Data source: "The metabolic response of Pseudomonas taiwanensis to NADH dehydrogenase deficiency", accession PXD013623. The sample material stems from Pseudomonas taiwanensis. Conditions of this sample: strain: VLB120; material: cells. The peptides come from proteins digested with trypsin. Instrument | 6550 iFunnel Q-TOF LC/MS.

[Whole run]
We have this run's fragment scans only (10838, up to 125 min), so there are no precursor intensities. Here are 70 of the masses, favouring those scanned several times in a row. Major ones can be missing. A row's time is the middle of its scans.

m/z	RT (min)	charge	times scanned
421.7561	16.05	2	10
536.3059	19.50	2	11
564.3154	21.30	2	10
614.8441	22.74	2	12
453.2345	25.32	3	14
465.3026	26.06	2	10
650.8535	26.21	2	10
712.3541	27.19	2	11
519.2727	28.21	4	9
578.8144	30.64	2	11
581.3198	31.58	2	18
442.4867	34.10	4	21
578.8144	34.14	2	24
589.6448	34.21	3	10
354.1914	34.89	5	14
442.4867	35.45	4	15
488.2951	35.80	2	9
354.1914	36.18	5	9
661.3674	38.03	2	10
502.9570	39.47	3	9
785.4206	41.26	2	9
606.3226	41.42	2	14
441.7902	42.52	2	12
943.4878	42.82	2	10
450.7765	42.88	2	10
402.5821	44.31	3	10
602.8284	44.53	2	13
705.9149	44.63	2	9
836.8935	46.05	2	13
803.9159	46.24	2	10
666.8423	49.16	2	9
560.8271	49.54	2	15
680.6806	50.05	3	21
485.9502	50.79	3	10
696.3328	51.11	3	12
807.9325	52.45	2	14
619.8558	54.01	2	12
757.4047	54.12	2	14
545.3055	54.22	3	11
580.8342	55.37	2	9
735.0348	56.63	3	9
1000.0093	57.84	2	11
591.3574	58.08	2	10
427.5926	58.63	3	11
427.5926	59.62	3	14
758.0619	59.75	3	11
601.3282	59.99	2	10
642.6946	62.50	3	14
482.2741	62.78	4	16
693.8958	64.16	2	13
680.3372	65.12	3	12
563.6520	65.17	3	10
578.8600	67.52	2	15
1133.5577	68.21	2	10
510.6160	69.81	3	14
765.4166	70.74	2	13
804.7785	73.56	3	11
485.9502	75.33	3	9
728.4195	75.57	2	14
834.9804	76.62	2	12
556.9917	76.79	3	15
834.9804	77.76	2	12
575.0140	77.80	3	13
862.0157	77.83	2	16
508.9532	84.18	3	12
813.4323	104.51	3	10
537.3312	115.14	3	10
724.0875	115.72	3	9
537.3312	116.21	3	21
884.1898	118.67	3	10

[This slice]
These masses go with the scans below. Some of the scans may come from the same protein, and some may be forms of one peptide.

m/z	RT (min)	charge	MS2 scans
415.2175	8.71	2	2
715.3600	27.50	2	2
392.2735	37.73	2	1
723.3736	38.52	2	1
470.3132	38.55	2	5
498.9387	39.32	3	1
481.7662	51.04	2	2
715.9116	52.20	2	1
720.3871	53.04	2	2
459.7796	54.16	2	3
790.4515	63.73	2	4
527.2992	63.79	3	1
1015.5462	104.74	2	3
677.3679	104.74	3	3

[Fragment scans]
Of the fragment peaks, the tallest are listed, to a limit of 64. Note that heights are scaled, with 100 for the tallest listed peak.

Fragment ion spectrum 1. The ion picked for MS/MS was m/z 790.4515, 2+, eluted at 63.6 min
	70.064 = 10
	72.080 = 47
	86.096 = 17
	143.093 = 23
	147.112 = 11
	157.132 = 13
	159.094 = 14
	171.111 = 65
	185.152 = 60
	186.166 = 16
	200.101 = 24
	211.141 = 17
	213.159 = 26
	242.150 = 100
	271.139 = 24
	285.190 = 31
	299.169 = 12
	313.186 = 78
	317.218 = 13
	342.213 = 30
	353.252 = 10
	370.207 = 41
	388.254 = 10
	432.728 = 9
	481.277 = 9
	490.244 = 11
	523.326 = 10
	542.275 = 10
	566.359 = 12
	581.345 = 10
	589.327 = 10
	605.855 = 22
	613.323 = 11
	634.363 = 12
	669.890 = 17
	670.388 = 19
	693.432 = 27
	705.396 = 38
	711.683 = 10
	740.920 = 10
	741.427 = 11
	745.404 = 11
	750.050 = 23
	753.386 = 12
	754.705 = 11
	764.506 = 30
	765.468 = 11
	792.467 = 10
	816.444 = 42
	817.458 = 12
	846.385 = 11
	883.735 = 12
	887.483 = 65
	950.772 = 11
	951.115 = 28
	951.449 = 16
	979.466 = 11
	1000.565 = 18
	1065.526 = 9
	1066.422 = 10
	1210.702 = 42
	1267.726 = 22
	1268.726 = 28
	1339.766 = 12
Putative peptide: VAAAGPLLAAELDALGK (0.99)
From: Phosphoglycerate kinase (pgk, A0ABR6V4E3)
Fragment matches: 147.11 = y1, 317.22 = y3, 388.25 = y4, 745.40 = y7, 816.44 = y8, 887.48 = y9, 1000.57 = y10, 1210.70 = y12, 605.86 = y12^2, 1267.73 = y13, 634.36 = y13^2, 669.89 = y14^2, 705.40 = y15^2, 740.92 = y16^2, 171.11 = b2, 242.15 = b3, 313.19 = b4, 370.21 = b5, 693.43 = b8, 285.19 = a4, 342.21 = a5, 200.10 = int AAG, 271.14 = int AAAG, 70.06 = immonium P, 72.08 = immonium V, 86.10 = immonium L/I, 670.39 = y14^2 iso1, 741.43 = y16^2 iso1, 1268.73 = y13 iso1

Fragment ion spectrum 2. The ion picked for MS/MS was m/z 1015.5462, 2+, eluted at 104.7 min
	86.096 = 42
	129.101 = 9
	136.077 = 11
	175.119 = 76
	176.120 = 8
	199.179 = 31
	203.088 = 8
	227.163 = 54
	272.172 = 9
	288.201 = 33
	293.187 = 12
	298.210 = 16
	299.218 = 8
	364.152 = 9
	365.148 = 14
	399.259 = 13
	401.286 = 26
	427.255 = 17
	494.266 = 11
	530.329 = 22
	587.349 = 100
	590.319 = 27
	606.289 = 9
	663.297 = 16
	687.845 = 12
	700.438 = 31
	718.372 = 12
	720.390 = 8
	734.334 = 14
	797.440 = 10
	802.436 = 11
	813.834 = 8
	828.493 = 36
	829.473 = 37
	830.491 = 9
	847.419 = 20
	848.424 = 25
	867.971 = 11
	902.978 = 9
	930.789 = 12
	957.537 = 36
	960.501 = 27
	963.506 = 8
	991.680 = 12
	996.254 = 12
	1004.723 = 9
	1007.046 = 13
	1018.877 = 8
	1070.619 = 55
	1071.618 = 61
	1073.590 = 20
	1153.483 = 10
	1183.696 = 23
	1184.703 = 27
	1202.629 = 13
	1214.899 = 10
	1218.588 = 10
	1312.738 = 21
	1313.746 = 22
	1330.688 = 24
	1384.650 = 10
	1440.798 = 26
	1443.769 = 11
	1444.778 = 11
Putative peptide: LLAEYQEILEQIGELIR (0.90)
From: DNA gyrase subunit A (gyrA, A0ABR6V7E7)
Fragment matches: 175.12 = y1, 288.20 = y2, 401.29 = y3, 530.33 = y4, 587.35 = y5, 700.44 = y6, 828.49 = y7, 957.54 = y8, 1070.62 = y9, 1183.70 = y10, 1312.74 = y11, 1440.80 = y12, 802.44 = y13^2, 298.21 = b3, 427.26 = b4, 590.32 = b5, 718.37 = b6, 847.42 = b7, 960.50 = b8, 1073.59 = b9, 1202.63 = b10, 1330.69 = b11, 1443.77 = b12, 199.18 = a2, 399.26 = a4, 1007.05 = parent-NH3^2, 364.15 = int AEY, 86.10 = immonium L/I, 136.08 = immonium Y, 176.12 = y1 iso1, 1071.62 = y9 iso1, 1184.70 = y10 iso1, 1313.75 = y11 iso1, 1444.78 = b12 iso1

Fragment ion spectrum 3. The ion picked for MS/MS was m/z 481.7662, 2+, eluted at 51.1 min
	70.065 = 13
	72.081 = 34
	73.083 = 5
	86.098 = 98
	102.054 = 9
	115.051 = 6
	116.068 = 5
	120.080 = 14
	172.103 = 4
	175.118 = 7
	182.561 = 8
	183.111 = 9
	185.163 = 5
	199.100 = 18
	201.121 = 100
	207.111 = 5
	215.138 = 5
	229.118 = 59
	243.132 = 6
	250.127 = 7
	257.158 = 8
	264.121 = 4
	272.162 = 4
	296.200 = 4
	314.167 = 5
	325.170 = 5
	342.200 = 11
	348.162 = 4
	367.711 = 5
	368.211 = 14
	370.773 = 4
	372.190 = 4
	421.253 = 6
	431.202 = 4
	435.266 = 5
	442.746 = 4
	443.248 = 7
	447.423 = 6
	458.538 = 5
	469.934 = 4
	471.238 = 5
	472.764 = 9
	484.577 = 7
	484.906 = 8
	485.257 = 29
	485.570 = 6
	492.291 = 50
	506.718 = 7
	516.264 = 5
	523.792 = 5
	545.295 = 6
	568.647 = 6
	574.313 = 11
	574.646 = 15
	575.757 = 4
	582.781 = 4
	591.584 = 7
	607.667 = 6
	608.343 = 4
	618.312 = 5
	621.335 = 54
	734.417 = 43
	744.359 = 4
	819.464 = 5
Putative peptide: DLLEAFVR (0.99)
From: DNA gyrase subunit A (gyrA, A0ABR6V7E7)
Fragment matches: 175.12 = y1, 421.25 = y3, 492.29 = y4, 621.34 = y5, 734.42 = y6, 367.71 = y6^2, 229.12 = b2, 342.20 = b3, 471.24 = b4, 257.16 = y2-NH3, 201.12 = a2, 443.25 = a4, 472.76 = parent-H2O^2, 215.14 = int LE-CO, 243.13 = int LE, 314.17 = int LEA, 72.08 = immonium V, 86.10 = immonium L/I, 102.05 = immonium E, 120.08 = immonium F, 73.08 = immonium V iso1

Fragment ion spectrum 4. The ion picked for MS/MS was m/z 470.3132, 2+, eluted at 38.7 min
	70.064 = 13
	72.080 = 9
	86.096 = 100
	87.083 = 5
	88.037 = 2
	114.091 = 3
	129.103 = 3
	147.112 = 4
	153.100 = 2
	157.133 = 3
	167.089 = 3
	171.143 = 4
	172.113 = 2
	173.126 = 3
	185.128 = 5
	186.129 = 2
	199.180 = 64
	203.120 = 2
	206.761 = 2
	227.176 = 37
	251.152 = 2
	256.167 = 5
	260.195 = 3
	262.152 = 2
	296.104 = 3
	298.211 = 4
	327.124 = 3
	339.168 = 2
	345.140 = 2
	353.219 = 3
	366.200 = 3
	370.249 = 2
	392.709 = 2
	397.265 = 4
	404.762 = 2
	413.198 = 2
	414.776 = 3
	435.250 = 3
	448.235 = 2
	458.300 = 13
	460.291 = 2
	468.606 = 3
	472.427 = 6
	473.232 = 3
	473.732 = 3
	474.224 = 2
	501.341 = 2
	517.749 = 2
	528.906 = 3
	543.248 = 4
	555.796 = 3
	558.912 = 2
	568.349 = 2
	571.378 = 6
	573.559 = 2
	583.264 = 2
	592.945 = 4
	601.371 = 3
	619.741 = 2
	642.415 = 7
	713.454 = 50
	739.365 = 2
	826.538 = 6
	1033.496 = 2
Putative peptide: ILAALPTIK (0.99)
From: Phosphoglycerate kinase (pgk, A0ABR6V4E3)
Fragment matches: 147.11 = y1, 260.20 = y2, 458.30 = y4, 571.38 = y5, 642.42 = y6, 713.45 = y7, 826.54 = y8, 227.18 = b2, 298.21 = b3, 129.10 = y1-H2O, 404.76 = y8-H2O^2, 199.18 = a2, 157.13 = int LA-CO, 185.13 = int LA, 353.22 = int AALP, 70.06 = immonium P, 86.10 = immonium L/I

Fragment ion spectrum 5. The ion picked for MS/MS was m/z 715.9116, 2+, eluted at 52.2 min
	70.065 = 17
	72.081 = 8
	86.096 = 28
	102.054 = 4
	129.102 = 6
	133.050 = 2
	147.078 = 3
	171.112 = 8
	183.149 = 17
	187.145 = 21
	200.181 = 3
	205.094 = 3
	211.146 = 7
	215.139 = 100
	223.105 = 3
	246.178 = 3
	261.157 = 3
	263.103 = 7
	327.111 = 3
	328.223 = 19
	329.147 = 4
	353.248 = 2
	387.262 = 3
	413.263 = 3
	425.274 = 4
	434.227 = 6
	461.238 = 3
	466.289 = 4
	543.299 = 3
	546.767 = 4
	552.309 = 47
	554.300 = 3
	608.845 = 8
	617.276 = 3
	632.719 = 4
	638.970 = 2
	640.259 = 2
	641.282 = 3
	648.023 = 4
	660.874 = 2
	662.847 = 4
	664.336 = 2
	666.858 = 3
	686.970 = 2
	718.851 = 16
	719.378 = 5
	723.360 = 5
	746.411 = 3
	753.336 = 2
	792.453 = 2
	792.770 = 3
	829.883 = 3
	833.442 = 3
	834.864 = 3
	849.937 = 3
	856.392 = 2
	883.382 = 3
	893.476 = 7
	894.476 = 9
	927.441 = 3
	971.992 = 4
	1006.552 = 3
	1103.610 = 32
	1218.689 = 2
Putative peptide: TLIPIGIEQYGVK (0.99)
From: Aspartate carbamoyltransferase (pyrB, A0A7L9GK91)
Fragment matches: 246.18 = y2, 723.36 = y6, 893.48 = y8, 1006.55 = y9, 1103.61 = y10, 552.31 = y10^2, 608.85 = y11^2, 215.14 = b2, 328.22 = b3, 425.27 = b4, 129.10 = y1-H2O, 543.30 = y10-H2O^2, 187.15 = a2, 171.11 = int IG, 70.07 = immonium P, 72.08 = immonium V, 86.10 = immonium L/I, 102.05 = immonium E

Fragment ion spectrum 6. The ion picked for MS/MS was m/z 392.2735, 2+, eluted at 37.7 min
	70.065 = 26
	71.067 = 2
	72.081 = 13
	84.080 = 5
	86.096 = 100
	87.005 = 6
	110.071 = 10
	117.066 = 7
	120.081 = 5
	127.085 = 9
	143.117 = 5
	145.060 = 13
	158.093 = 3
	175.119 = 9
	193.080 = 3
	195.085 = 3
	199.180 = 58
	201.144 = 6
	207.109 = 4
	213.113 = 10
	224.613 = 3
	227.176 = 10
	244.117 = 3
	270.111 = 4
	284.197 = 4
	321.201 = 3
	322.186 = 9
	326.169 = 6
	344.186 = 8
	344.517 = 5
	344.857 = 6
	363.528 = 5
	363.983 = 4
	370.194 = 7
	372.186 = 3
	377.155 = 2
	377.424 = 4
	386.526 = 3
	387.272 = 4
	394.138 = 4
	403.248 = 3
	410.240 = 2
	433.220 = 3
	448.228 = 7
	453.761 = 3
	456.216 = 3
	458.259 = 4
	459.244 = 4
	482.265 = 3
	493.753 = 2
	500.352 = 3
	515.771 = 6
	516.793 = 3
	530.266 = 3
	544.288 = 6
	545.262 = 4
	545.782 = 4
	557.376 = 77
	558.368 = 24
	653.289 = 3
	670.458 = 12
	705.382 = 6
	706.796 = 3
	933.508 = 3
Putative peptide: ILGLIVR (0.99)
From: RNA polymerase sigma factor RpoE (rpoE, A0ABR6V8W4)
Fragment matches: 175.12 = y1, 387.27 = y3, 500.35 = y4, 557.38 = y5, 670.46 = y6, 227.18 = b2, 284.20 = b3, 158.09 = y1-NH3, 199.18 = a2, 72.08 = immonium V, 86.10 = immonium L/I

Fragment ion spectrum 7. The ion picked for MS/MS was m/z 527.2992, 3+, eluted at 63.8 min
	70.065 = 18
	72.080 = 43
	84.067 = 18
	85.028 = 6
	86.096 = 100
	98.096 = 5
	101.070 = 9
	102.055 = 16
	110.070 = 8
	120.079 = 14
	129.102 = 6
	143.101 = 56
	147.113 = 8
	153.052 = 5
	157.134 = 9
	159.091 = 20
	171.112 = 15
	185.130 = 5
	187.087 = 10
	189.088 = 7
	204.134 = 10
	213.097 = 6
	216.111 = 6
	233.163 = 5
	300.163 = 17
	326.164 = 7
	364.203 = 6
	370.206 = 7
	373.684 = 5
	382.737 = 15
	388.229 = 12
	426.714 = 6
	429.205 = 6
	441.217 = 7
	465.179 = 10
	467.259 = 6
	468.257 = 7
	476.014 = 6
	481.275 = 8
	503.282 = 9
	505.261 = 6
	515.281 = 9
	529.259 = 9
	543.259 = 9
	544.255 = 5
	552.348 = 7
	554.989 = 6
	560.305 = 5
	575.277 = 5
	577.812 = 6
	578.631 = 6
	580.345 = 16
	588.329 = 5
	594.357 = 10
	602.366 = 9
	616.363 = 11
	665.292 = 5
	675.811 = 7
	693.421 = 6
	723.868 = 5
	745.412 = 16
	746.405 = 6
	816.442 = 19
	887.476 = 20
The same neutral mass as scan 1, in a different charge state and at about the same time. Shared peaks include that scan's b2, b5, b8, y1, y7, y8 and y9.
Putative peptide: VAAAGPLLAAELDALGK (0.90)
From: Phosphoglycerate kinase (pgk, A0ABR6V4E3)
Fragment matches: 147.11 = y1, 204.13 = y2, 503.28 = y5, 616.36 = y6, 745.41 = y7, 816.44 = y8, 887.48 = y9, 171.11 = b2, 370.21 = b5, 467.26 = b6, 580.35 = b7, 693.42 = b8, 129.10 = y1-H2O, 364.20 = y7-H2O^2, 552.35 = a7, 157.13 = int LA-CO, 185.13 = int LA, 70.07 = immonium P, 72.08 = immonium V, 86.10 = immonium L/I, 102.06 = immonium E

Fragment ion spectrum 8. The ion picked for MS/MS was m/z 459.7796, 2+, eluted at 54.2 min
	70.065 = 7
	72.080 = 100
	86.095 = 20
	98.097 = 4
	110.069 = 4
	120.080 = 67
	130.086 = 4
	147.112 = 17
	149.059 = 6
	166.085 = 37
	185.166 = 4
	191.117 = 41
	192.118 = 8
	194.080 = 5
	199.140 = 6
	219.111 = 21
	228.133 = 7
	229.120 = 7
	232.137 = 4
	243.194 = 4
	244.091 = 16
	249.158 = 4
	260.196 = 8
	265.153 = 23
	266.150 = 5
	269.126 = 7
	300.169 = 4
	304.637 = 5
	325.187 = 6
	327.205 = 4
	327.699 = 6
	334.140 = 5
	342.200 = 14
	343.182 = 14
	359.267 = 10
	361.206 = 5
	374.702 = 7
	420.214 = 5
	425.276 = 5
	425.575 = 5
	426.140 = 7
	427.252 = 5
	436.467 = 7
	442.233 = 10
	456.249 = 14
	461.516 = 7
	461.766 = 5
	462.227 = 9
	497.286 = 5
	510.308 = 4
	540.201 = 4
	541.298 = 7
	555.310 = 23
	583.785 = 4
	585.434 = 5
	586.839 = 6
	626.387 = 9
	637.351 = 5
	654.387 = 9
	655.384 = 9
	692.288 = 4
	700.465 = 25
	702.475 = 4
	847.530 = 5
Putative peptide: AFDLLVLK (0.90)
From: RNA polymerase sigma factor RpoE (rpoE, A0ABR6V8W4)
Fragment matches: 147.11 = y1, 260.20 = y2, 359.27 = y3, 585.43 = y5, 700.47 = y6, 847.53 = y7, 219.11 = b2, 334.14 = b3, 130.09 = y1-NH3, 191.12 = a2, 229.12 = int DL, 342.20 = int DLL, 72.08 = immonium V, 86.10 = immonium L/I, 120.08 = immonium F

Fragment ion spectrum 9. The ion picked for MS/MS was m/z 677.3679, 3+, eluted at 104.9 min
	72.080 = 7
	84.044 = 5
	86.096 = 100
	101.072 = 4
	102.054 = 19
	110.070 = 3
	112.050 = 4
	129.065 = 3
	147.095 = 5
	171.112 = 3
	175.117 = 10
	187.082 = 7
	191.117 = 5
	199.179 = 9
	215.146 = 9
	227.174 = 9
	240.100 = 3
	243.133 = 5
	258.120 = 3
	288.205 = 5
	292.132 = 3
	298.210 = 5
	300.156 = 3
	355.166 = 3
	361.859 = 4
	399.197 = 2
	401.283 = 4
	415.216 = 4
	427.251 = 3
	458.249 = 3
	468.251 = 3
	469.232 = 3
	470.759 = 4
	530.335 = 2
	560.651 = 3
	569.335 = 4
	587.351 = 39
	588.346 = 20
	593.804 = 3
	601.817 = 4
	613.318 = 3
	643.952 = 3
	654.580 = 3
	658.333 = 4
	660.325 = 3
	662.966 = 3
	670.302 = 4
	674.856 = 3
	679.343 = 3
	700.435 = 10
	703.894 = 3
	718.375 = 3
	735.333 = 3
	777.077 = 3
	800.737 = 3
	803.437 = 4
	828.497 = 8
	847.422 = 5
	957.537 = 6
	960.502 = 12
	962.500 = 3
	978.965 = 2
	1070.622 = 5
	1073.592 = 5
Same neutral mass as scan 2, at another charge and at about the same time. Recurring here: that scan's y2, y3, y4, y5, y6, y7, y8 and y9.
Putative peptide: LLAEYQEILEQIGELIR (0.90)
From: DNA gyrase subunit A (gyrA, A0ABR6V7E7)
Fragment matches: 175.12 = y1, 288.21 = y2, 401.28 = y3, 530.34 = y4, 587.35 = y5, 700.44 = y6, 828.50 = y7, 957.54 = y8, 1070.62 = y9, 227.17 = b2, 298.21 = b3, 427.25 = b4, 718.38 = b6, 847.42 = b7, 960.50 = b8, 1073.59 = b9, 569.34 = y5-H2O, 470.76 = y8-NH3^2, 199.18 = a2, 171.11 = int IG, 243.13 = int EI, 292.13 = int YQ, 300.16 = int IGE, 84.04 = immonium E-H2O, 86.10 = immonium L/I, 101.07 = immonium Q, 102.05 = immonium E

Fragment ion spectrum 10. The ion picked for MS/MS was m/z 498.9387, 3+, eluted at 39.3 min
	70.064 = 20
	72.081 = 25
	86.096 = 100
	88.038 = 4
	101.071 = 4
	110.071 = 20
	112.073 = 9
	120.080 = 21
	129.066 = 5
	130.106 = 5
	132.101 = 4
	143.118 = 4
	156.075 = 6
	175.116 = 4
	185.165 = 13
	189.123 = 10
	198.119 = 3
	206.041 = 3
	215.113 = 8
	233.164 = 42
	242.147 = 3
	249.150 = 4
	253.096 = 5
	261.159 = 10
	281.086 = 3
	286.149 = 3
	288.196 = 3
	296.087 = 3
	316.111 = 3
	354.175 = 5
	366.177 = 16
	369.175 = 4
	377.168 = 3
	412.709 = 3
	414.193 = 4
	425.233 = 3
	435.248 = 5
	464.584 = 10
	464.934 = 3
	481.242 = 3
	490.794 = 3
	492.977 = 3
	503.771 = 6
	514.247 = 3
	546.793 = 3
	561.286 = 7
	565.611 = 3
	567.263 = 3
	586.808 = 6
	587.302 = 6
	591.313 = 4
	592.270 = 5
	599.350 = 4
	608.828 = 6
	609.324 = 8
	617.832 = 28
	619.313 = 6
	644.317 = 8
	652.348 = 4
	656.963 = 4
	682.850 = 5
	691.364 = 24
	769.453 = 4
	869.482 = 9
Putative peptide: LFLDHPQQILDR (0.99)
From: Response regulator transcription factor (HU747_07615, A0ABR6V4N5)
Fragment matches: 175.12 = y1, 869.48 = y7, 435.25 = y7^2, 503.77 = y8^2, 561.29 = y9^2, 617.83 = y10^2, 691.36 = y11^2, 261.16 = b2, 546.79 = b9^2, 608.83 = y10-H2O^2, 609.32 = y10-NH3^2, 682.85 = y11-NH3^2, 481.24 = b8-H2O^2, 652.35 = b11-NH3^2, 233.16 = a2, 242.15 = int QI, 354.18 = int PQQ, 366.18 = int LDH, 70.06 = immonium P, 86.10 = immonium L/I, 88.04 = immonium D, 101.07 = immonium Q, 110.07 = immonium H, 120.08 = immonium F

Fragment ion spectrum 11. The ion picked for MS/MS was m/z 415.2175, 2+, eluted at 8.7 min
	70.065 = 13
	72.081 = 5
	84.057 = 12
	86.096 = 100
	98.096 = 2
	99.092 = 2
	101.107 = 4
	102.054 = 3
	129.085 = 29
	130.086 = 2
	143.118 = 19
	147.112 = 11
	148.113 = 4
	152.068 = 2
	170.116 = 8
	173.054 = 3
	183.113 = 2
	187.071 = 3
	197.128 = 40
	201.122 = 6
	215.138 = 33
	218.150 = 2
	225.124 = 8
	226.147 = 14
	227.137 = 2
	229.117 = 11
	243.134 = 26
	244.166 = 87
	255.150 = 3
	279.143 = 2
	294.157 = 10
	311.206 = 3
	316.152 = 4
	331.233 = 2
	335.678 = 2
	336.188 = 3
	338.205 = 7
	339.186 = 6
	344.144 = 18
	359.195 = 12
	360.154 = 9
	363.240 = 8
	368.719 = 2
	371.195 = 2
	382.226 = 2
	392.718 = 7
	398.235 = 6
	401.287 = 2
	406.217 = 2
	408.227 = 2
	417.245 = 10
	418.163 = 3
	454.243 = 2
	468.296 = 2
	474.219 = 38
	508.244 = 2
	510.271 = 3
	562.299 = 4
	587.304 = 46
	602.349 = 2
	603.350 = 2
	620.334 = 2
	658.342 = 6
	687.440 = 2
Putative peptide: EILDDPK (0.99)
From: Small ribosomal subunit protein uS7 (rpsG, A0A7L9GI80)
Fragment matches: 147.11 = y1, 244.17 = y2, 359.20 = y3, 474.22 = y4, 587.30 = y5, 294.16 = y5^2, 243.13 = b2, 130.09 = y1-NH3, 227.14 = y2-NH3, 225.12 = b2-H2O, 338.21 = b3-H2O, 102.05 = a1, 215.14 = a2, 406.22 = parent-H2O^2, 201.12 = int LD-CO, 229.12 = int LD, 344.14 = int LDD, 70.07 = immonium P, 86.10 = immonium L/I, 101.11 = immonium K

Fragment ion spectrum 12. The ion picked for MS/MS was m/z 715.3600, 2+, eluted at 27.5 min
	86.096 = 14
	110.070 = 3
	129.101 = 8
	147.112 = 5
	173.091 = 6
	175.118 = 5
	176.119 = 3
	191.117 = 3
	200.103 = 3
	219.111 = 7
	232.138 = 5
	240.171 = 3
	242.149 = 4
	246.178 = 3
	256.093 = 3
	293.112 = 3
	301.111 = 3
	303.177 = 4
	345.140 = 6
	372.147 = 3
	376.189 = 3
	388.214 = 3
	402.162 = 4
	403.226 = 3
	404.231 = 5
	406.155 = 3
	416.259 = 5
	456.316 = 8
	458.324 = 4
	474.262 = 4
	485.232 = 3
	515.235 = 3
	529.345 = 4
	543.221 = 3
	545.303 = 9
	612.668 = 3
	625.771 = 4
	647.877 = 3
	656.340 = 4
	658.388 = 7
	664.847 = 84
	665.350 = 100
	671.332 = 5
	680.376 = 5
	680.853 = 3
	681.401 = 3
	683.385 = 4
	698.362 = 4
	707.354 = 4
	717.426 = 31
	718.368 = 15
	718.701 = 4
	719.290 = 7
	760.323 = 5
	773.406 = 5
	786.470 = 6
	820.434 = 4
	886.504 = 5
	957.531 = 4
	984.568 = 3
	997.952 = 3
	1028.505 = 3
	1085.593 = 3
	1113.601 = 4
Putative peptide: none found

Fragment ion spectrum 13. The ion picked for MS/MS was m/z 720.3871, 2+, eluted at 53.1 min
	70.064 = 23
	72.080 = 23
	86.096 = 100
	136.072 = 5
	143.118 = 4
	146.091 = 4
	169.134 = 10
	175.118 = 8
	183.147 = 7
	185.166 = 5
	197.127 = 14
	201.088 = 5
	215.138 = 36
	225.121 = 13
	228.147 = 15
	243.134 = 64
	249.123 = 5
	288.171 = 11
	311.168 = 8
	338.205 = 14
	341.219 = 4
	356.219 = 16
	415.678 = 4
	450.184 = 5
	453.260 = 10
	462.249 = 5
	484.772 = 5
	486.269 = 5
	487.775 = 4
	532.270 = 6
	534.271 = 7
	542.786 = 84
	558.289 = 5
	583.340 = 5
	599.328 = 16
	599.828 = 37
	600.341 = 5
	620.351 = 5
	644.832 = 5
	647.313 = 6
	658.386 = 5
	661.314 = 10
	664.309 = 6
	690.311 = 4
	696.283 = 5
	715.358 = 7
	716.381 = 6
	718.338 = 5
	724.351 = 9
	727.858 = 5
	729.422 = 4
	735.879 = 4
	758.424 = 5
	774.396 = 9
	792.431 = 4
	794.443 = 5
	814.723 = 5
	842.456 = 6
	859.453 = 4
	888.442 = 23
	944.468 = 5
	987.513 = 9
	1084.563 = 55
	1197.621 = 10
Putative peptide: EILPVNIEDELR (0.99)
From: DNA gyrase subunit A (gyrA, A0ABR6V7E7)
Fragment matches: 175.12 = y1, 532.27 = y4, 661.31 = y5, 774.40 = y6, 888.44 = y7, 987.51 = y8, 1084.56 = y9, 542.79 = y9^2, 599.33 = y10^2, 243.13 = b2, 356.22 = b3, 534.27 = y9-NH3^2, 225.12 = b2-H2O, 338.21 = b3-H2O, 215.14 = a2, 169.13 = int PV-CO, 197.13 = int PV, 70.06 = immonium P, 72.08 = immonium V, 86.10 = immonium L/I

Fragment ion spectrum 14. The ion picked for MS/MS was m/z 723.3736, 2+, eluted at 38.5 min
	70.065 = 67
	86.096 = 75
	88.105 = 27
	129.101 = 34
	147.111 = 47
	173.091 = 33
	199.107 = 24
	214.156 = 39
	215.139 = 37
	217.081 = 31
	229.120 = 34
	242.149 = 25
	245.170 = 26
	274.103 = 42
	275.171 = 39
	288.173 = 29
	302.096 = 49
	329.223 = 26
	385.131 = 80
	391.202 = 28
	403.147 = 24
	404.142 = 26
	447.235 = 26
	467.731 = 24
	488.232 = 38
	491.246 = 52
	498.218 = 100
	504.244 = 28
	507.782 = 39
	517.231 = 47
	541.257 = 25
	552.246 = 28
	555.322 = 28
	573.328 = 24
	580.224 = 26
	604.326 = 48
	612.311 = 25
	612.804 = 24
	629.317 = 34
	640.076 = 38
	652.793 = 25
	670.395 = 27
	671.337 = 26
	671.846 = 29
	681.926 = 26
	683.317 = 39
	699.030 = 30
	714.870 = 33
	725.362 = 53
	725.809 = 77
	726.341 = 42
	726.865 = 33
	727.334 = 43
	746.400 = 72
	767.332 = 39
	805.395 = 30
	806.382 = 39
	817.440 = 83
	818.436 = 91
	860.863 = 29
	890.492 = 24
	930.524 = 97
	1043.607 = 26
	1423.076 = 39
Putative peptide: EGDTLIAAAITDGAK (0.99)
From: DNA gyrase subunit A (gyrA, A0ABR6V7E7)
Fragment matches: 147.11 = y1, 275.17 = y3, 491.25 = y5, 604.33 = y6, 746.40 = y8, 817.44 = y9, 930.52 = y10, 1043.61 = y11, 302.10 = b3, 403.15 = b4, 629.32 = b6, 129.10 = y1-H2O, 385.13 = b4-H2O, 498.22 = b5-H2O, 274.10 = a3, 714.87 = parent-NH3^2, 86.10 = immonium L/I

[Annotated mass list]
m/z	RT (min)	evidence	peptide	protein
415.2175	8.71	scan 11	EILDDPK	rpsG
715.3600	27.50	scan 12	no label	-
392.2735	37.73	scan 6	ILGLIVR	rpoE
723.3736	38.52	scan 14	EGDTLIAAAITDGAK	gyrA
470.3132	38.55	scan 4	ILAALPTIK	pgk
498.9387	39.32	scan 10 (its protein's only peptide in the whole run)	LFLDHPQQILDR	Response regulator transcription factor (A0ABR6V4N5) (rests on one peptide)
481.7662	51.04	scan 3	DLLEAFVR	gyrA
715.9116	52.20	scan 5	TLIPIGIEQYGVK	pyrB
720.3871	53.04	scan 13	EILPVNIEDELR	gyrA
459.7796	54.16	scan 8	AFDLLVLK	rpoE
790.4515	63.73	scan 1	VAAAGPLLAAELDALGK	pgk
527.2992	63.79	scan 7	VAAAGPLLAAELDALGK	pgk
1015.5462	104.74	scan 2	LLAEYQEILEQIGELIR	gyrA
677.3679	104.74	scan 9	LLAEYQEILEQIGELIR	gyrA

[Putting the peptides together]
- Scans 1, 4 and 7: 2 peptides of Phosphoglycerate kinase (pgk, A0ABR6V4E3). These scans cover residues 37-45 and 160-176 of its 387 residues.
- Scans 2, 3, 9, 13 and 14: 4 peptides of DNA gyrase subunit A (gyrA, A0ABR6V7E7). These scans cover residues 7-18, 350-357, 475-491 and 722-736 of its 923 residues.
- Scans 6 and 8: 2 peptides of RNA polymerase sigma factor RpoE (rpoE, A0ABR6V8W4). These scans cover residues 21-28 and 33-39 of its 193 residues.